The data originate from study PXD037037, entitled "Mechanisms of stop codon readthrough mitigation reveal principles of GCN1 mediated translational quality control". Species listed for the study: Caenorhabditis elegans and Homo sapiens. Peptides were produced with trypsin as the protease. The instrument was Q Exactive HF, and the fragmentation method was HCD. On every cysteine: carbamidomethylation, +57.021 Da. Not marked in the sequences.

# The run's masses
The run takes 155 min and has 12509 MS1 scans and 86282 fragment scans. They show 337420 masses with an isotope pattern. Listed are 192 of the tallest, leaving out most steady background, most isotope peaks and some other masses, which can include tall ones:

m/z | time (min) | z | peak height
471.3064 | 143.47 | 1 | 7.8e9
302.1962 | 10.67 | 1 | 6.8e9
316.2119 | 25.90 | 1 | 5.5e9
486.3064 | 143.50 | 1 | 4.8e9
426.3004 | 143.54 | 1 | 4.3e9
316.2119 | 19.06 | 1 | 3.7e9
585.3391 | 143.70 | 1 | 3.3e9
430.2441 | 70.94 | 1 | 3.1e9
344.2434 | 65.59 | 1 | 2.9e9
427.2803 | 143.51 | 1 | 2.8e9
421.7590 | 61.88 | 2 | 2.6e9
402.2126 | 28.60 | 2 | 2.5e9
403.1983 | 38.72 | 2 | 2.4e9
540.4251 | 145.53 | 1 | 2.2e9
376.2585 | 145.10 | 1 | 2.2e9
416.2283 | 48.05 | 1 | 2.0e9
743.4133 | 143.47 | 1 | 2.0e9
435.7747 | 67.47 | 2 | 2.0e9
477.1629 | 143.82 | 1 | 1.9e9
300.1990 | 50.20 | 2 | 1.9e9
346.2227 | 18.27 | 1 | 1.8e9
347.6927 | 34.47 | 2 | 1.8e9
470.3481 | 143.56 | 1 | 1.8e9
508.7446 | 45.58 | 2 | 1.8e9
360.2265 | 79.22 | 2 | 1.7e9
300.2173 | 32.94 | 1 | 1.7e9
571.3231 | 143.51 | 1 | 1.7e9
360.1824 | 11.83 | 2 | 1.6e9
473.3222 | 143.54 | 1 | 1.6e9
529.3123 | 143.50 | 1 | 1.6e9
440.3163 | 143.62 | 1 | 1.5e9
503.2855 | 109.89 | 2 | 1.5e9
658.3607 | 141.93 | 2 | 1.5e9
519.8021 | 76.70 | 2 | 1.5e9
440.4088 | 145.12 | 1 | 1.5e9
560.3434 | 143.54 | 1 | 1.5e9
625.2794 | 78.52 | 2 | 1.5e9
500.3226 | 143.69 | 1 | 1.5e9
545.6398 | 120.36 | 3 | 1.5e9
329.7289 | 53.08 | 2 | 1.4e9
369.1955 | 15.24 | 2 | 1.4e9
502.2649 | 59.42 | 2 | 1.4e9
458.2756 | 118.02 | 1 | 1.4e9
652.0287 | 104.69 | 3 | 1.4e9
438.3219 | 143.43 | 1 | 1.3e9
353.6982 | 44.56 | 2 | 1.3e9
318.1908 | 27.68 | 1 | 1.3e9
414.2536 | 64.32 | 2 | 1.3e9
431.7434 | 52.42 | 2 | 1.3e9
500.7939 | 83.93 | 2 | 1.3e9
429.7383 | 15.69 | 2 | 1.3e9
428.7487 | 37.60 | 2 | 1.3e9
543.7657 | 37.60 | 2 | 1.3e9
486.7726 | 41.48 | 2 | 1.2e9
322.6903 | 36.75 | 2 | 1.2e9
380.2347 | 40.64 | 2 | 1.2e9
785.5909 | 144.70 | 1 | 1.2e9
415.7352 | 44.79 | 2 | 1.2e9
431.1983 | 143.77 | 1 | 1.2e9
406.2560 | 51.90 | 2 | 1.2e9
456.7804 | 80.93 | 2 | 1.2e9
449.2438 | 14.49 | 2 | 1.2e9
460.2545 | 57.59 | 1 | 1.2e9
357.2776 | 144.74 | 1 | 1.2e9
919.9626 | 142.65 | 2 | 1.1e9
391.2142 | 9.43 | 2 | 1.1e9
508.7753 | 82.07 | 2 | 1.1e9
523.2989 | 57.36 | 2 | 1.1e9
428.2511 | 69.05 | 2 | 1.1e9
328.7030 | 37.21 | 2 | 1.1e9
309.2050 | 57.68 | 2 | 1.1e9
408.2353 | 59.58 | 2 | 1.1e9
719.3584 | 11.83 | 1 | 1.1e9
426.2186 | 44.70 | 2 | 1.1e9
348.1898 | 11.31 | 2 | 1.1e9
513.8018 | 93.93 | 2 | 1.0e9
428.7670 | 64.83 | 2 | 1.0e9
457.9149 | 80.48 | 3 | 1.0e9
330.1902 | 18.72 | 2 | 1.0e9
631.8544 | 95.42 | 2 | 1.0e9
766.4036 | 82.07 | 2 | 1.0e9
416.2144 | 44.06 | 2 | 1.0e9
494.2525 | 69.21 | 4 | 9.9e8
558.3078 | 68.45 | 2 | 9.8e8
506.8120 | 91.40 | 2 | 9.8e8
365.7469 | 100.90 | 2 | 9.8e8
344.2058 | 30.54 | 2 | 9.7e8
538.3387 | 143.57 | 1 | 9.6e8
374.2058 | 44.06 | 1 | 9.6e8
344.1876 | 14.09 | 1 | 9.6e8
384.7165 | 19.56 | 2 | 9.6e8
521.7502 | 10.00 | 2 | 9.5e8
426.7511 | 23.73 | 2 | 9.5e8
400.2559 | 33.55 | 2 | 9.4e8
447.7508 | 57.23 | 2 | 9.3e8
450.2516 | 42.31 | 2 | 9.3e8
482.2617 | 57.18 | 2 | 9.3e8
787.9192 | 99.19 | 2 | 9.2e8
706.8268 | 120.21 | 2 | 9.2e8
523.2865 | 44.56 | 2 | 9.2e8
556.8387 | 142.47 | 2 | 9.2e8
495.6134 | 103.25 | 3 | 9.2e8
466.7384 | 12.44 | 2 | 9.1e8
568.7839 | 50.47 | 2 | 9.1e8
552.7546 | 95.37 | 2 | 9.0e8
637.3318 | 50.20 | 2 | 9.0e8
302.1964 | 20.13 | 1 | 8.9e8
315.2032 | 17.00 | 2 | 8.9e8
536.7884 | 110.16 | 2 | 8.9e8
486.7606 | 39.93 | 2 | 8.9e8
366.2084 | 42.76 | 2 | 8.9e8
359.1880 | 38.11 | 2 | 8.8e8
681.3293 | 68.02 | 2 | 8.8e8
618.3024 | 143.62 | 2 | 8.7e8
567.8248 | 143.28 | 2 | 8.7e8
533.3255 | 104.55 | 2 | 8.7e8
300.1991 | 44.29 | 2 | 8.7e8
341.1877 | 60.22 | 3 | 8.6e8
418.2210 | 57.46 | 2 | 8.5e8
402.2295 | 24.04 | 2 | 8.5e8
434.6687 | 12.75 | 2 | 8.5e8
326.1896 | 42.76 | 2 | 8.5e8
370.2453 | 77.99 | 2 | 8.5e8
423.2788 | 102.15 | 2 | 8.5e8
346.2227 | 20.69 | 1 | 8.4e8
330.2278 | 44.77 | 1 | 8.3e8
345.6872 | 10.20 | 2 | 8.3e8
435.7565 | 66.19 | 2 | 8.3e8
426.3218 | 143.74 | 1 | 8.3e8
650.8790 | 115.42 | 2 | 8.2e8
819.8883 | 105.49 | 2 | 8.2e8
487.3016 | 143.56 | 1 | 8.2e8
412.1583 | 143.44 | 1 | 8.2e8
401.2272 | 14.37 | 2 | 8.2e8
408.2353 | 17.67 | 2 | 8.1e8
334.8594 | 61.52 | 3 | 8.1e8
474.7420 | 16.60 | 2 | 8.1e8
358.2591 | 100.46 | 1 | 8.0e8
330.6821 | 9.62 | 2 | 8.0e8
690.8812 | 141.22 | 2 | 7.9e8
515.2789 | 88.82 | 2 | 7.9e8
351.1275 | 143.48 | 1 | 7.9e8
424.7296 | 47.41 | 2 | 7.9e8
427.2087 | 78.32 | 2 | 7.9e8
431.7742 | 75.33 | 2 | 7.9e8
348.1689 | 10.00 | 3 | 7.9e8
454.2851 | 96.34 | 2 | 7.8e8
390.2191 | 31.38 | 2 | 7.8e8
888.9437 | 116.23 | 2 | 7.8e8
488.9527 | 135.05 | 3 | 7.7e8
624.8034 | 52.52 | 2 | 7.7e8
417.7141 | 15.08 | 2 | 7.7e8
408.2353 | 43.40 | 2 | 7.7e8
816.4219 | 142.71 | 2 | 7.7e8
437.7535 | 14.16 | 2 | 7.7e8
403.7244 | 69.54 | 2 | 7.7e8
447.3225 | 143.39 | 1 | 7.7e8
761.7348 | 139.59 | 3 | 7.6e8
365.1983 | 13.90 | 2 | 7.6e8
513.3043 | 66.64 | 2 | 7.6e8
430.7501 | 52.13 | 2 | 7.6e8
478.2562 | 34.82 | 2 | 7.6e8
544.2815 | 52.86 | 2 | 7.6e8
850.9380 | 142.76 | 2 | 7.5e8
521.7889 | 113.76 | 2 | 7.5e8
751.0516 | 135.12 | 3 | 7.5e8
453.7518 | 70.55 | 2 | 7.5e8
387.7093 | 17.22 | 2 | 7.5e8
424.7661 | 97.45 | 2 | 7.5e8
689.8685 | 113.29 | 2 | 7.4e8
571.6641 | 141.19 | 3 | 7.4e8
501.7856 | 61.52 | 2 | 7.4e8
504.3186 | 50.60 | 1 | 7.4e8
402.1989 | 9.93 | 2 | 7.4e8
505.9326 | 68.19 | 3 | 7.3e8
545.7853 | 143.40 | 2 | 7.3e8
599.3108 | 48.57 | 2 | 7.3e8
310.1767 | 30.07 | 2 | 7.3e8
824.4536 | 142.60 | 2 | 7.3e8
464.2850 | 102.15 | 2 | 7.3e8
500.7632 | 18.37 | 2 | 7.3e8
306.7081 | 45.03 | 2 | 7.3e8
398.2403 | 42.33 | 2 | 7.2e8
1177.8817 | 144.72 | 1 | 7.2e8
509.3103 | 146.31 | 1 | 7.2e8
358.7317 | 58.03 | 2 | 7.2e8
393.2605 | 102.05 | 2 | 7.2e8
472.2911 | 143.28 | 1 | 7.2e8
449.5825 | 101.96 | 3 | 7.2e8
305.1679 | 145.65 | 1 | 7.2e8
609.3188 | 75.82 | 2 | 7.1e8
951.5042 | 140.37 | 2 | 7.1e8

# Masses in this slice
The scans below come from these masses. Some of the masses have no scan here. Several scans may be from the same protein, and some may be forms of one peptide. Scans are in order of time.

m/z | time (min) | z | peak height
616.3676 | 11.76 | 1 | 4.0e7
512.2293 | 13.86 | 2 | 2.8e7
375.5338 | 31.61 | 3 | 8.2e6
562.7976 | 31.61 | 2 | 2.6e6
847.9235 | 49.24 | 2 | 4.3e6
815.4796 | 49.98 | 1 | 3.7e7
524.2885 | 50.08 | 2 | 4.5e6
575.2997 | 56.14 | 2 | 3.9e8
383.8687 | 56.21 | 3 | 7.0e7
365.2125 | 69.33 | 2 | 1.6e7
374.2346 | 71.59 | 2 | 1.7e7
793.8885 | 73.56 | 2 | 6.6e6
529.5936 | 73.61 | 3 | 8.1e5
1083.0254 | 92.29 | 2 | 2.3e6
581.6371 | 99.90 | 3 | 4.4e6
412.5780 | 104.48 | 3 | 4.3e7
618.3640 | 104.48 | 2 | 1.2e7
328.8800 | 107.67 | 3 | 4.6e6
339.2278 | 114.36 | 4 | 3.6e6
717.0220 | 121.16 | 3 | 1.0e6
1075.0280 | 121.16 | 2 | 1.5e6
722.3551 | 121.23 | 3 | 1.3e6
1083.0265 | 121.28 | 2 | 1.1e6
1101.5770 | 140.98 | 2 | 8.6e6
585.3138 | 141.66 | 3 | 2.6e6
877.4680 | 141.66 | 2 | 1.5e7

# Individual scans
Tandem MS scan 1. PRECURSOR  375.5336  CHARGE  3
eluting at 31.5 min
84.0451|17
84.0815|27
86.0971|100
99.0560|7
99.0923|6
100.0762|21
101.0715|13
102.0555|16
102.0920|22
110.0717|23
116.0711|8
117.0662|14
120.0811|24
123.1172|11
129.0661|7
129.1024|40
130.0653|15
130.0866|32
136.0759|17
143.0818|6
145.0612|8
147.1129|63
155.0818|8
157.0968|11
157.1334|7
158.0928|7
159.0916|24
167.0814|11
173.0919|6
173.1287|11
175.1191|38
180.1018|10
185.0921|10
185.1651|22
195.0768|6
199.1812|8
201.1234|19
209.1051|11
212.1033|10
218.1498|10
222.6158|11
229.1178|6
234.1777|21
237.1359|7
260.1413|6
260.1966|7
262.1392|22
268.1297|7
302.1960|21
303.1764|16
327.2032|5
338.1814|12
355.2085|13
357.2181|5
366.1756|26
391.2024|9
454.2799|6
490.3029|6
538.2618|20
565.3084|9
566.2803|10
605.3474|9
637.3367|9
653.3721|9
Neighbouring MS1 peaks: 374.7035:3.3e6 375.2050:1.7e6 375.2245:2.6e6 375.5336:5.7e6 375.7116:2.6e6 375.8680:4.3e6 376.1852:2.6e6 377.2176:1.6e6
Ions assigned:
ion	m/z
imm Q-NH3	84.0451
imm K-NH3	84.0815
imm Q	101.0715
imm H	110.0717
y1-H2O	129.1024
y1-NH3	130.0866
y1	147.1129
a2	157.0968
imm W	159.0916
b2-H2O	167.0814
b2	185.0921
y2-NH3	201.1234
y2	218.1498
b3-H2O	268.1297
y3-NH3	338.1814
y3	355.2085
y4	454.2799
y5-NH3	565.3084
y6	653.3721
Rank 1: PSTWAQVHAK, probability 99%

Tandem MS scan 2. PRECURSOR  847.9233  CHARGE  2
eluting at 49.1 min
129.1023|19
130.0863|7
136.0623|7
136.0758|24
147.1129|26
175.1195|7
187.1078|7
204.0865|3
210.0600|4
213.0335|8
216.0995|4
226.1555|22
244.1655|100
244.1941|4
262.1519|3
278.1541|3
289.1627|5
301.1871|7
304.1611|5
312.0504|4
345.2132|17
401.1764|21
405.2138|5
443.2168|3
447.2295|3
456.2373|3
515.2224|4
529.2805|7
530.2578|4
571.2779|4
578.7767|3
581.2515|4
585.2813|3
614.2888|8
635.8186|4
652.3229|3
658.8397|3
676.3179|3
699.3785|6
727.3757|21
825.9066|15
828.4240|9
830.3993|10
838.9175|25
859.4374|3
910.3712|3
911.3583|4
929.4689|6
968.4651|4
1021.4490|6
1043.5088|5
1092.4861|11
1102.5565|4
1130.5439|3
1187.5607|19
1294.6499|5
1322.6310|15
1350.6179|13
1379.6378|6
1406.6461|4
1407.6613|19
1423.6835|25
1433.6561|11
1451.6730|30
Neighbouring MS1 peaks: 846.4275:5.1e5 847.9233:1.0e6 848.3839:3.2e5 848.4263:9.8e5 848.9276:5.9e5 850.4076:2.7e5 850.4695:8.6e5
Ions assigned:
ion	m/z
y1-H2O	129.1023
y1-NH3	130.0863
imm Y	136.0758
y1	147.1129
int. TN	216.0995
y2-H2O	226.1555
y2	244.1655
y3	345.2132
b3	401.1764
b8-H2O++	456.2373
b4	515.2224
b11-H2O++	585.2813
b5	614.2888
y6	652.3229
a6	699.3785
b6	727.3757
b7	828.4240
parent-H2O++	838.9175
b8	929.4689
y9	968.4651
b9	1043.5088
b10	1130.5439
b11	1187.5607
y12	1294.6499
a12	1322.6310
b12	1350.6179
a13	1423.6835
b13-H2O	1433.6561
b13	1451.6730
Rank 1: REDNVITTNSGYTPK, probability 99%

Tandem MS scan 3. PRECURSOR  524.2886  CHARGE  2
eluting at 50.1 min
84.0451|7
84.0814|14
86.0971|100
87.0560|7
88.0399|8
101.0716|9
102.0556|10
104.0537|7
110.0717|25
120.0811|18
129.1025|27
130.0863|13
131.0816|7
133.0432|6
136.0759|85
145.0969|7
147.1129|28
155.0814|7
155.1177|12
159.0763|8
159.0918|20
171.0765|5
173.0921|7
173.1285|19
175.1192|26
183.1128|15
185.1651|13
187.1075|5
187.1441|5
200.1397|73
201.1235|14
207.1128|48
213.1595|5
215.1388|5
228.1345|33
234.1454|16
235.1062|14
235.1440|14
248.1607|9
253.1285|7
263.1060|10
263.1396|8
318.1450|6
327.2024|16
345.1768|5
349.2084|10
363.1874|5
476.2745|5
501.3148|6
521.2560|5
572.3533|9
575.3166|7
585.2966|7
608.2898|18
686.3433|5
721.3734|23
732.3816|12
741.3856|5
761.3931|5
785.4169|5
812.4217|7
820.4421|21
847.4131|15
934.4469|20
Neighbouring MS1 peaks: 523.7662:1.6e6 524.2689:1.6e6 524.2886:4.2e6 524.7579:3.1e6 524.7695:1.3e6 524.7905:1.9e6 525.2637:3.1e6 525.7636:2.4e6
Ions assigned:
ion	m/z
imm K-NH3	84.0814
imm L/I	86.0971
a1	87.0560
imm D	88.0399
y1-H2O	129.1025
y1-NH3	130.0863
y1	147.1129
a2	200.1397
b2	228.1345
y2	248.1607
b3	327.2024
y3	349.2084
y5	521.2560
y6	608.2898
y7	721.3734
y8	820.4421
Rank 1: NLVLSGDTTK, probability 99%

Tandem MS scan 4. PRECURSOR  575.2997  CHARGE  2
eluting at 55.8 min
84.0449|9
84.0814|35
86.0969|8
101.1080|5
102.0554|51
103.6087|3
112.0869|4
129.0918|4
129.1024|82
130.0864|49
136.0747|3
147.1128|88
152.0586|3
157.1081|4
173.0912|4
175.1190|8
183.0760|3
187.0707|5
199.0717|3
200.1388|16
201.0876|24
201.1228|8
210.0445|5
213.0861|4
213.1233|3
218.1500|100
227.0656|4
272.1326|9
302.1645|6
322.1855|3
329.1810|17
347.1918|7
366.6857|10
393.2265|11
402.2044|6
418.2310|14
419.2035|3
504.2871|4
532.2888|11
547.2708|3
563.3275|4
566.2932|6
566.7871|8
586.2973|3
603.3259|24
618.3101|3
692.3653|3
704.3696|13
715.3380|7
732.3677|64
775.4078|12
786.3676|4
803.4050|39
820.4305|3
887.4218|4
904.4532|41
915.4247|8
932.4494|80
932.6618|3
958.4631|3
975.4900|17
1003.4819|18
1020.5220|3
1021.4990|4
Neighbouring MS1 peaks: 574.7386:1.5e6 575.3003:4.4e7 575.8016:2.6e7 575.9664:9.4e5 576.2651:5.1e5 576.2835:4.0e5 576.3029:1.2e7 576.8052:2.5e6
Ions assigned:
ion	m/z
imm E-H2O	84.0449
imm K-NH3	84.0814
imm L/I	86.0969
imm K	101.1080
imm E	102.0554
imm R-NH3	112.0869
y1-H2O	129.1024
y1-NH3	130.0864
y1	147.1128
int. AE-CO	173.0912
int. AE-H2O	183.0760
y2-H2O	200.1388
int. AE	201.0876
y2-NH3	201.1228
y2	218.1500
b2	272.1326
b5++	302.1645
y3-H2O	329.1810
y3	347.1918
b6++	366.6857
b7++	402.2044
y4	418.2310
b3	419.2035
b4	532.2888
y5	547.2708
parent-H2O++	566.2932
parent-NH3++	566.7871
b5-NH3	586.2973
b5	603.3259
y6	618.3101
a6	704.3696
b6-NH3	715.3380
b6	732.3677
a7	775.4078
b7-NH3	786.3676
b7	803.4050
a8	904.4532
b8-NH3	915.4247
b8	932.4494
y9-H2O	975.4900
b9	1003.4819
Rank 1: RDFLAEAEAK, probability 99%

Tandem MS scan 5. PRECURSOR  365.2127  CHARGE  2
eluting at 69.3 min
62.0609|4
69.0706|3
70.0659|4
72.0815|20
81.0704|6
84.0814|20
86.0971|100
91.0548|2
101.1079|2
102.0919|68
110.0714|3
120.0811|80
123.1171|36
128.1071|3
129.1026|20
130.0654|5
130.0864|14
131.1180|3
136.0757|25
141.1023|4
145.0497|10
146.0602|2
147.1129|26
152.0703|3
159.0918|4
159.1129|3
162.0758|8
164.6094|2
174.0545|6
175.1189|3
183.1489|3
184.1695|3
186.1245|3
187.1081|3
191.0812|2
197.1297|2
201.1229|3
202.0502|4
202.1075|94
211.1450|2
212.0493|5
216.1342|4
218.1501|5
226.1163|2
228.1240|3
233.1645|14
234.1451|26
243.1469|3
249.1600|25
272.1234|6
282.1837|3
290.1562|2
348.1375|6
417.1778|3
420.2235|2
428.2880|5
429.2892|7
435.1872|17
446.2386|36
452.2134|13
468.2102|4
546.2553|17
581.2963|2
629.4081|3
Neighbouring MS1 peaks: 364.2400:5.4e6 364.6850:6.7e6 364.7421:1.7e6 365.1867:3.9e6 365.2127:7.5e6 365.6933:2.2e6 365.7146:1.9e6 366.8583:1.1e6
Ions assigned: -
Rank 1: none found

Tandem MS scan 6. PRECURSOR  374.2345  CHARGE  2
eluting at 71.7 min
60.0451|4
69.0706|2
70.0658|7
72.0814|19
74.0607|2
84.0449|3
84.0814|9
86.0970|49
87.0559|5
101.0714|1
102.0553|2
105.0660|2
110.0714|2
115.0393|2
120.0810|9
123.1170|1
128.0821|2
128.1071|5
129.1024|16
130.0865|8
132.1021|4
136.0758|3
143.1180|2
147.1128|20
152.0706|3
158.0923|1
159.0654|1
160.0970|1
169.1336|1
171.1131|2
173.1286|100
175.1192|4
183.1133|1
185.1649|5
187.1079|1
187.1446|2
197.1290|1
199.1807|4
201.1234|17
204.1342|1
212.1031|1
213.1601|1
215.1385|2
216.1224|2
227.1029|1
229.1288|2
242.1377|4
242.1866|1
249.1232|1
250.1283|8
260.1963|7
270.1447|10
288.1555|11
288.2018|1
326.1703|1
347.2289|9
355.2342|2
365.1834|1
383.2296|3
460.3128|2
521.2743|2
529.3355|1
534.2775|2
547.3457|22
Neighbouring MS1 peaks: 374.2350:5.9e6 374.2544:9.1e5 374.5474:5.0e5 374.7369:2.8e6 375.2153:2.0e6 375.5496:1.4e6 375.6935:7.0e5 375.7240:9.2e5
Ions assigned:
ion	m/z
a1	60.0451
imm K-NH3	84.0814
imm L/I	86.0970
y1-H2O	129.1024
y1-NH3	130.0865
y1	147.1128
a2	173.1286
b2-H2O	183.1133
b2	201.1234
y2-H2O	242.1866
y2	260.1963
b3-H2O	270.1447
b3	288.1555
y3	347.2289
b4-H2O	383.2296
y4	460.3128
y5-H2O	529.3355
y5	547.3457
Rank 1: SISLSIK, probability 35%; alternatively SLSLSLK, probability 35%; alternatively SLSLLSK, probability 15%; alternatively another sequence or form, probability 15%

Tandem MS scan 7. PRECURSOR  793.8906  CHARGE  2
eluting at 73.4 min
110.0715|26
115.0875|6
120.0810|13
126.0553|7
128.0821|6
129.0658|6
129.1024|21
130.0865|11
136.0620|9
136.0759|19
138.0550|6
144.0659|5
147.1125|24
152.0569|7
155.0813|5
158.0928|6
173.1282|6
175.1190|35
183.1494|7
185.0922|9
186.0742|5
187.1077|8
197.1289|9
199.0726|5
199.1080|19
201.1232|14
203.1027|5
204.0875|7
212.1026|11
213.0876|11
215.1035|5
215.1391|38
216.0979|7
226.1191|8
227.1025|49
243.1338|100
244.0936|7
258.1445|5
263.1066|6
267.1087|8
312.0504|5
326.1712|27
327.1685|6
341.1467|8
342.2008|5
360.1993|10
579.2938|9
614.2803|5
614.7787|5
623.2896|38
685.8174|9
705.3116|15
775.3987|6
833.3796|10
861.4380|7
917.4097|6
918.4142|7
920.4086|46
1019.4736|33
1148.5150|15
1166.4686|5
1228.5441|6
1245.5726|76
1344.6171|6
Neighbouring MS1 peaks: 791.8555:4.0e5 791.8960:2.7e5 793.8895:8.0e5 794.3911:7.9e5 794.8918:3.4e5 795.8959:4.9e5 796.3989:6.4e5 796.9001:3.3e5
Ions assigned:
ion	m/z
y1-NH3	158.0928
y1	175.1190
int. VS	187.1077
int. VP	197.1289
int. PE-CO	199.1080
a2	215.1391
int. SQ	216.0979
int. PE	227.1025
b2	243.1338
int. EVP	326.1712
b3	342.2008
y3	360.1993
y11-H2O++	614.2803
y11-NH3++	614.7787
y11++	623.2896
y6	705.3116
y7	833.3796
y8	920.4086
y9	1019.4736
y10	1148.5150
y11-NH3	1228.5441
y11	1245.5726
Rank 1: IEVPEVSQSEEGQR, probability 99%

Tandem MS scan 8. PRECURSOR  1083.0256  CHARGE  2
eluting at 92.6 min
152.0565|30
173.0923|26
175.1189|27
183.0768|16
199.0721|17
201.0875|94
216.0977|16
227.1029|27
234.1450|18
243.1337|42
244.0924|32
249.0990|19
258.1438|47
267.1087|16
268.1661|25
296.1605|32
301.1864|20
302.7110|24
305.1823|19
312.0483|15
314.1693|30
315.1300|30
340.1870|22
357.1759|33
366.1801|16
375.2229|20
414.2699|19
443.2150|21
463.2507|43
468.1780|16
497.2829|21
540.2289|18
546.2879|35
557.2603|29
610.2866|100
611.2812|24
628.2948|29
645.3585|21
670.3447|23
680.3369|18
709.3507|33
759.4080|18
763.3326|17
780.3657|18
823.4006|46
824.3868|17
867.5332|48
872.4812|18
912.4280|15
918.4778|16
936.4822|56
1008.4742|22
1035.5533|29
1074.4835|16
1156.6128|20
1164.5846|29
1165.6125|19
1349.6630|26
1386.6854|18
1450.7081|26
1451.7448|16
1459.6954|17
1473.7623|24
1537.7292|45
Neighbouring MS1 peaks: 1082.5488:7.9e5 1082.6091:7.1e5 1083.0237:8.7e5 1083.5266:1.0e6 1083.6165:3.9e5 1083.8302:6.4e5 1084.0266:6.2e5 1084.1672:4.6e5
Ions assigned:
ion	m/z
a2	173.0923
b2-H2O	183.0768
b2	201.0875
int. TN	216.0977
y2	234.1450
int. LE	243.1337
int. EN	244.0924
b3-H2O	296.1605
y3	305.1823
b3	314.1693
int. ENA	315.1300
int. LEN	357.1759
b4	443.2150
y5	463.2507
b5-NH3	540.2289
y6-CH4SO	546.2879
b5	557.2603
y6	610.2866
b6	628.2948
y7-CH4SO	645.3585
y7	709.3507
y8	823.4006
y9-CH4SO	872.4812
y9-H2O	918.4778
y9	936.4822
y10	1035.5533
y11	1164.5846
y13	1349.6630
y14	1450.7081
y15-CH4SO	1473.7623
y15	1537.7292
Rank 1: EALENASTNAEVLNVM[Oxidation]GTASK, probability 99%

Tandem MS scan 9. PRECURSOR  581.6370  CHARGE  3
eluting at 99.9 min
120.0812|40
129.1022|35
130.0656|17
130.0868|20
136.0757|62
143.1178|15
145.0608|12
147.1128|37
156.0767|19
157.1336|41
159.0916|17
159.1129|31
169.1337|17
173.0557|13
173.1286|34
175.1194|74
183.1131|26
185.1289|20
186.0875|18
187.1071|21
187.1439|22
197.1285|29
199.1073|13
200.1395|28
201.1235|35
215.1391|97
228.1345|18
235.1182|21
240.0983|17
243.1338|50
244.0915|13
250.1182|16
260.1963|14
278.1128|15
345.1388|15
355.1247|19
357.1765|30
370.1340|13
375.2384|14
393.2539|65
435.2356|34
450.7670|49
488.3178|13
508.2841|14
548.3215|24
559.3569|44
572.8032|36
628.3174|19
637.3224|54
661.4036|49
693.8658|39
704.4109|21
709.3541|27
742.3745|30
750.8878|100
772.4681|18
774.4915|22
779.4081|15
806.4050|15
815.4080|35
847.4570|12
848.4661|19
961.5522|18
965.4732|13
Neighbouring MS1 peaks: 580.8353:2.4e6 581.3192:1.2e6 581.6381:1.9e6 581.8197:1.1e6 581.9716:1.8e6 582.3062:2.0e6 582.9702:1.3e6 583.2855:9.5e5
Ions assigned:
ion	m/z
y1	175.1194
a2	215.1391
b2	243.1338
b3	357.1765
y6++	393.2539
y7++	450.7670
y8++	508.2841
y9++	572.8032
y10-H2O++	628.3174
y10++	637.3224
y11++	693.8658
y12-NH3++	742.3745
y12++	750.8878
y13-H2O++	806.4050
y13++	815.4080
Rank 1: LENLEEDDLEVIRR, probability 99%

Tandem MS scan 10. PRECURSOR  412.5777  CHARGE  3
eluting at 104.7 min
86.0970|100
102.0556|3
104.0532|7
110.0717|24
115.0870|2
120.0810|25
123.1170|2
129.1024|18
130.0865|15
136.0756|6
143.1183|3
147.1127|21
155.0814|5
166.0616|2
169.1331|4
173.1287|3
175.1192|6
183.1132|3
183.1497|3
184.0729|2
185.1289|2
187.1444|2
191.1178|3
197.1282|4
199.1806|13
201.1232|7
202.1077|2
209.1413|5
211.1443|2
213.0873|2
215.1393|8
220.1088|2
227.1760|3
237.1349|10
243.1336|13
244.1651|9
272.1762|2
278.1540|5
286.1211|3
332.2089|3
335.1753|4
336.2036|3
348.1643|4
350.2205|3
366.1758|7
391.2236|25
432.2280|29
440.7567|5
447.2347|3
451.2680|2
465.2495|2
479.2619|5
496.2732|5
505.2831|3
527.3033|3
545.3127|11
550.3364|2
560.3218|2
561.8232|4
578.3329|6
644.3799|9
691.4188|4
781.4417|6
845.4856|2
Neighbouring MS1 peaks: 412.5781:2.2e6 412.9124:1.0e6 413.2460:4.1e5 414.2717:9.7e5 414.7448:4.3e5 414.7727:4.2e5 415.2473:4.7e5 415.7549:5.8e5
Ions assigned:
ion	m/z
imm L/I	86.0970
imm E	102.0556
imm M	104.0532
imm H	110.0717
y1-H2O	129.1024
y1-NH3	130.0865
y1	147.1127
int. PG	155.0814
int. LP-CO	183.1497
a2	199.1806
int. VH-CO	209.1413
int. LP	211.1443
int. LE-CO	215.1393
b2	227.1760
int. VH	237.1349
int. LE	243.1336
y2	278.1540
int. PGM	286.1211
y3	335.1753
int. VHV	336.2036
int. EVH-H2O	348.1643
int. HVL	350.2205
int. EVH	366.1758
y7++	391.2236
y4	432.2280
y8++	440.7567
int. EVHV	465.2495
int. LEVH	479.2619
y9-H2O++	496.2732
y9++	505.2831
y5	545.3127
y10++	561.8232
y6	644.3799
b6	691.4188
y7	781.4417
Rank 1: ILEVHVLPGMK, probability 99%

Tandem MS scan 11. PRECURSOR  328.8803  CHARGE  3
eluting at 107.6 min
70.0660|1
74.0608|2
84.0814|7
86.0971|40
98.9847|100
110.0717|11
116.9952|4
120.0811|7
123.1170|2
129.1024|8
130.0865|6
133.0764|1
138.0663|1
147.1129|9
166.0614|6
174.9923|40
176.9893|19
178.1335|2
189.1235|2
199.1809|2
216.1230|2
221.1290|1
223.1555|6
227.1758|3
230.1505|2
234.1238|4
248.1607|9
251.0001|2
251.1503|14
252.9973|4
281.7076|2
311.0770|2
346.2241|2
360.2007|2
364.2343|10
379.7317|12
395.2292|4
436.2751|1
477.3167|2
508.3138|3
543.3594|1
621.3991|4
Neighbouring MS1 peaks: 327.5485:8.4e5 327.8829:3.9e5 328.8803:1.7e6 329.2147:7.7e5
Ions assigned:
ion	m/z
y1++	74.0608
imm K-NH3	84.0814
imm L/I	86.0971
imm H	110.0717
imm F	120.0811
y1-H2O	129.1024
y1-NH3	130.0865
y1	147.1129
a2	199.1809
b2	227.1758
y2-H2O	230.1505
y2	248.1607
b3-H2O	346.2241
b3	364.2343
y6++	379.7317
y3	395.2292
y7++	436.2751
b4	477.3167
y4	508.3138
y5	621.3991
Rank 1: LLHLLFTK, probability 99%

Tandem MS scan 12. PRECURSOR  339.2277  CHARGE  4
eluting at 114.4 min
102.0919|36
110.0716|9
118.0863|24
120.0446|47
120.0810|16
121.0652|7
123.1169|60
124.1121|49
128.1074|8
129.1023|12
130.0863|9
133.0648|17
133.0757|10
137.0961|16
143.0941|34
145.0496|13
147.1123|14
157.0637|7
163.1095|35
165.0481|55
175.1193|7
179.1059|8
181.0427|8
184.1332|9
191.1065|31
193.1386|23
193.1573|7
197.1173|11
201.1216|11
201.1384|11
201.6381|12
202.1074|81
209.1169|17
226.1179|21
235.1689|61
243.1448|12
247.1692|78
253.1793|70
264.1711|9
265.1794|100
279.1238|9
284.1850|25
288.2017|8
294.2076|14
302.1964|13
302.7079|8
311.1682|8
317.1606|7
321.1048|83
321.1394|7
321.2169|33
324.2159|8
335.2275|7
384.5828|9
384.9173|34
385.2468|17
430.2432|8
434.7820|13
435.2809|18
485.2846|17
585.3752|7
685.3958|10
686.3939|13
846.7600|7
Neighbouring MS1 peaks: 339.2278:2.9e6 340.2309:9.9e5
Ions assigned: -
Rank 1: not identified

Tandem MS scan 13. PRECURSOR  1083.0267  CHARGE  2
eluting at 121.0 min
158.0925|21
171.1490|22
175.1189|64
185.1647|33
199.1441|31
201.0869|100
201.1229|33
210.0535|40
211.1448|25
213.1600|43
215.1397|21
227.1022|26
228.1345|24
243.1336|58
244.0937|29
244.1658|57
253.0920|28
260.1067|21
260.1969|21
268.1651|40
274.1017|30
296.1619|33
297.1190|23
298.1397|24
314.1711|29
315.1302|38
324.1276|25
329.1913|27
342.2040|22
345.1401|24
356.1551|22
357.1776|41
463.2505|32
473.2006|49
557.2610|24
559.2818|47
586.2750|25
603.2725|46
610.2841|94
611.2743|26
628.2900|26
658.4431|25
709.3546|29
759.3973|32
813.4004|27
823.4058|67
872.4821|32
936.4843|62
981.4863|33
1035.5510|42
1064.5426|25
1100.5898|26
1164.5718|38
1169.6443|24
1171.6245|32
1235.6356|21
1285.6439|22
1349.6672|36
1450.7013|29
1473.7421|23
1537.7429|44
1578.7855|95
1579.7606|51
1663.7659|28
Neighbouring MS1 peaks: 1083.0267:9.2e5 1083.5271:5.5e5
Same precursor as scan 8, but 28 min later. Shared peaks include that scan's y7, y8, y9, y10, y11, y13, y14 and y15.
Ions assigned:
ion	m/z
b2	201.0869
b3-H2O	296.1619
int. ENA-H2O	297.1190
b3	314.1711
int. ENA	315.1302
int. EVL	342.2040
int. LEN	357.1776
y5	463.2505
b5	557.2610
y6	610.2841
b6-NH3	611.2743
b6	628.2900
y7	709.3546
y8-CH4SO	759.3973
y8	823.4058
y9-CH4SO	872.4821
y9	936.4843
y10	1035.5510
y11-CH4SO	1100.5898
y11	1164.5718
y12-CH4SO	1171.6245
y12	1235.6356
y13	1349.6672
y14	1450.7013
y15	1537.7429
Rank 1: EALENASTNAEVLNVM[Oxidation]GTASK, probability 99%

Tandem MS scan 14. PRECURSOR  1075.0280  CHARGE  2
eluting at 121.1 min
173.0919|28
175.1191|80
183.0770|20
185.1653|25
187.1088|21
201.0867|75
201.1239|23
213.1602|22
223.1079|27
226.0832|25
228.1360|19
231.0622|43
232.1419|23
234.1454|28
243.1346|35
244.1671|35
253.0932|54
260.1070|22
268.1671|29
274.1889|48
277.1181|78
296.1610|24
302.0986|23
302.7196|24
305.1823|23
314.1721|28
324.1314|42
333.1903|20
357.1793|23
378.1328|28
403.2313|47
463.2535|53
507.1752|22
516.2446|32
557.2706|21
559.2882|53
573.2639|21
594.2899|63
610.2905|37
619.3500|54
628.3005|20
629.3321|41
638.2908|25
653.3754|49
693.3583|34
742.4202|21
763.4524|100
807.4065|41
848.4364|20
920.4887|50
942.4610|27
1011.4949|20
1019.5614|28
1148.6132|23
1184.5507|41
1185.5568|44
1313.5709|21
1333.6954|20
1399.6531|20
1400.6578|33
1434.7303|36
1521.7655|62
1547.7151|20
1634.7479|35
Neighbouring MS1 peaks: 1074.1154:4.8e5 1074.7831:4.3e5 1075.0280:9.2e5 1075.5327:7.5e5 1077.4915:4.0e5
Compared with scan 8, this peptide measures about 16.00 Da lighter. The peaks in common include that scan's b2, b3, b6, y2, y3 and y5. Moved by the same mass: that scan's y6 to 594.2899, y7 to 693.3583, y8 to 807.4065, y9 to 920.4887, y10 to 1019.5614.
Ions assigned:
ion	m/z
a2	173.0919
b2-H2O	183.0770
b2	201.0867
y2	234.1454
b3-H2O	296.1610
y3	305.1823
b3	314.1721
int. LEN	357.1793
y5	463.2535
y6	594.2899
b6-H2O	610.2905
b6	628.3005
y7	693.3583
y8	807.4065
y9	920.4887
y10	1019.5614
y11	1148.6132
y13	1333.6954
y14	1434.7303
y15	1521.7655
Rank 1: EALENASTNAEVLNVMGTASK, probability 99%
Probably mixed in: DDFEAEFGDETDSQSFSQGTEEDHIEVR, 3+, precursor 1073.78. Ions: y1 175.1191, b2 231.0622, y2 274.1889, b3 378.1328, y3 403.2313, b4 507.1752, y5 653.3754, y10 1184.5507, y12 1399.6531

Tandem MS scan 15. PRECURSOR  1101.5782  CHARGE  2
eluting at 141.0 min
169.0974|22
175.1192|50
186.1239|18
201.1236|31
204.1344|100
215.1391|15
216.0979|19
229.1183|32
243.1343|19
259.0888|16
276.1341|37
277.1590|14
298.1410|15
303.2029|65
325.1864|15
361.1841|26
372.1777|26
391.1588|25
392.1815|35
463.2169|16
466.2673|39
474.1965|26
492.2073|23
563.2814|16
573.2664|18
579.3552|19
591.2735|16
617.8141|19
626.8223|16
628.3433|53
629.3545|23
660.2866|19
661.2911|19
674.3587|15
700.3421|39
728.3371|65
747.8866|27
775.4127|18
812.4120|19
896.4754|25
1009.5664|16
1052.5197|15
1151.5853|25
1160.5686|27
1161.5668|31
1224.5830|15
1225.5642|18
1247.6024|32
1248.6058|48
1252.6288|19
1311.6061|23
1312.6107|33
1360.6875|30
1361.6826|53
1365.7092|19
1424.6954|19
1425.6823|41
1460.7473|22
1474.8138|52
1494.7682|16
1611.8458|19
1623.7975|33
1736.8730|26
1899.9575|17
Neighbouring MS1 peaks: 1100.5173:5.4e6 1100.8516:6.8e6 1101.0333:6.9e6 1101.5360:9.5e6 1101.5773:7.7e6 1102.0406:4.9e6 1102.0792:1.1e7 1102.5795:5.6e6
Ions assigned:
ion	m/z
y2-H2O	186.1239
int. TV	201.1236
y2	204.1344
int. TL	215.1391
int. LE	243.1343
b2	276.1341
y3	303.2029
int. PLN	325.1864
int. LEE	372.1777
b3	391.1588
y4	466.2673
b4-H2O	474.1965
b4	492.2073
a5	563.2814
b5-H2O	573.2664
y5	579.3552
b5	591.2735
b11-H2O++	617.8141
b11++	626.8223
b12-H2O++	674.3587
a6	700.3421
b6	728.3371
b13++	747.8866
b14++	812.4120
b9	1052.5197
b10	1151.5853
b11	1252.6288
b12	1365.7092
y13	1474.8138
b13	1494.7682
y14	1611.8458
b14	1623.7975
b15	1736.8730
b16	1899.9575
Rank 1: FQDTVHPLNVTLEELYVGK, probability 99%

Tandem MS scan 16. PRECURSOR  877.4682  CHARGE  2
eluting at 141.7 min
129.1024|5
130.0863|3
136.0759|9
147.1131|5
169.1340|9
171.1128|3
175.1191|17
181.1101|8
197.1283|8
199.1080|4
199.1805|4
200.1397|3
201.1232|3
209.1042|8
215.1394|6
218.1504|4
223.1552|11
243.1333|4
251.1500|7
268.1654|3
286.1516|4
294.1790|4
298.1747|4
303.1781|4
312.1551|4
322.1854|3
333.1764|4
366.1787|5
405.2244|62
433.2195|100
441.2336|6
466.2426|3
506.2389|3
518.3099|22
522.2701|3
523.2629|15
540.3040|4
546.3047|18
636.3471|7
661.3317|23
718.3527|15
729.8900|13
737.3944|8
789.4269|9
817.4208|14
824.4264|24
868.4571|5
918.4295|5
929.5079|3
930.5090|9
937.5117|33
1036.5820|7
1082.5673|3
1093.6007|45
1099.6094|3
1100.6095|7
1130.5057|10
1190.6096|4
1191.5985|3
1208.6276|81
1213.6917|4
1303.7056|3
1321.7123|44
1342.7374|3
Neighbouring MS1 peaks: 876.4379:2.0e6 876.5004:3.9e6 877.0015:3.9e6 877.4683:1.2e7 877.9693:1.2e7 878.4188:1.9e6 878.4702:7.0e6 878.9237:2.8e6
Ions assigned:
ion	m/z
imm Y	136.0759
int. IG	171.1128
y1	175.1191
int. AH-CO	181.1101
a2	197.1283
int. LS	201.1232
int. AH	209.1042
int. TI	215.1394
int. HI-CO	223.1552
int. HI	251.1500
a3	268.1654
y2-NH3	286.1516
y2	303.1781
int. LAH	322.1854
int. HID	366.1787
a4	405.2244
b4	433.2195
y3	466.2426
y4-NH3	506.2389
a5	518.3099
y4	523.2629
b5	546.3047
y5	636.3471
b6	661.3317
b7	718.3527
y13++	729.8900
y6	737.3944
a8	789.4269
b8	817.4208
y7	824.4264
parent-H2O++	868.4571
b9	930.5090
y8	937.5117
y9	1036.5820
y10	1093.6007
y11-H2O	1190.6096
y11-NH3	1191.5985
y11	1208.6276
y12-H2O	1303.7056
y12	1321.7123
Rank 1: [Gln->pyro-Glu]-QLAHIDGVLSTIGYQR, probability 99%
Probably mixed in: VPTLEIGIGAQNLIDAK, 2+, precursor 876.50. Ions: y1 147.1131, y2 218.1504, b3 298.1747, y3 333.1764, b5 540.3040, y9 929.5079, y11 1099.6094

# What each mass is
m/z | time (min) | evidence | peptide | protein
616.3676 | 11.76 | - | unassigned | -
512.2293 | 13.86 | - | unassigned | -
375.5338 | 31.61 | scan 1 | PSTWAQVHAK | ZP domain-containing protein (Q2PJ97)
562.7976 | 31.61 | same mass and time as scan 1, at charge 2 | PSTWAQVHAK | ZP domain-containing protein (Q2PJ97)
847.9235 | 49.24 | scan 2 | REDNVITTNSGYTPK | Y73F4A.1
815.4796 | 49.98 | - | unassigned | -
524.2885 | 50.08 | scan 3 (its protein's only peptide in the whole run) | NLVLSGDTTK | C50F4.8 (rests on one peptide)
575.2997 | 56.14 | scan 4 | RDFLAEAEAK | rpl-3
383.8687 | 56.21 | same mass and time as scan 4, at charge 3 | RDFLAEAEAK | rpl-3
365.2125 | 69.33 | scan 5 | unassigned | -
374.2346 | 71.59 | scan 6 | SISLSIK (only a guess) | C46C2.5, if the peptide is right
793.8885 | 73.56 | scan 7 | IEVPEVSQSEEGQR | pat-6
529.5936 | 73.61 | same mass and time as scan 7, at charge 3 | IEVPEVSQSEEGQR | pat-6
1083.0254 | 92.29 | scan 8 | EALENASTNAEVLNVM[Oxidation]GTASK | vps-32.1
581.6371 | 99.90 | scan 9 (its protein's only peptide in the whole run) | LENLEEDDLEVIRR | txdc-9 (rests on one peptide)
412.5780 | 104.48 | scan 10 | ILEVHVLPGMK | dnj-19
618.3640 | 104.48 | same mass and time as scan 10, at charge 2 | ILEVHVLPGMK | dnj-19
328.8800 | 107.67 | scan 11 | LLHLLFTK | pat-6
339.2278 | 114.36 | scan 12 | unassigned | -
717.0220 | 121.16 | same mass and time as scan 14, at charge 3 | EALENASTNAEVLNVMGTASK | vps-32.1
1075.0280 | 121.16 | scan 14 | EALENASTNAEVLNVMGTASK | vps-32.1
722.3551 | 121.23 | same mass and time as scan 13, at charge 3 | EALENASTNAEVLNVM[Oxidation]GTASK | vps-32.1
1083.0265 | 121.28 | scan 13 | EALENASTNAEVLNVM[Oxidation]GTASK | vps-32.1
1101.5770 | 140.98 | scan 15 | FQDTVHPLNVTLEELYVGK | dnj-19
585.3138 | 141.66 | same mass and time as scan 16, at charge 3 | [Gln->pyro-Glu]-QLAHIDGVLSTIGYQR | vps-32.1
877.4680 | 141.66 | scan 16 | [Gln->pyro-Glu]-QLAHIDGVLSTIGYQR | vps-32.1

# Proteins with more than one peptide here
- Scans 7 and 11: 2 peptides of Paralyzed arrest at two-fold protein 6 (pat-6, O16785). These scans cover residues 145-158 and 364-371 of its 375 residues.
- Scans 8, 13, 14 and 16: 2 peptides of Charged multivesicular body protein 4b (vps-32.1, Q18886). These scans cover residues 75-111 of its 221 residues.
- Scans 10 and 15: 2 peptides of DNaJ domain (Prokaryotic heat shock protein) (dnj-19, O16303). These scans cover residues 139-157 and 242-252 of its 439 residues.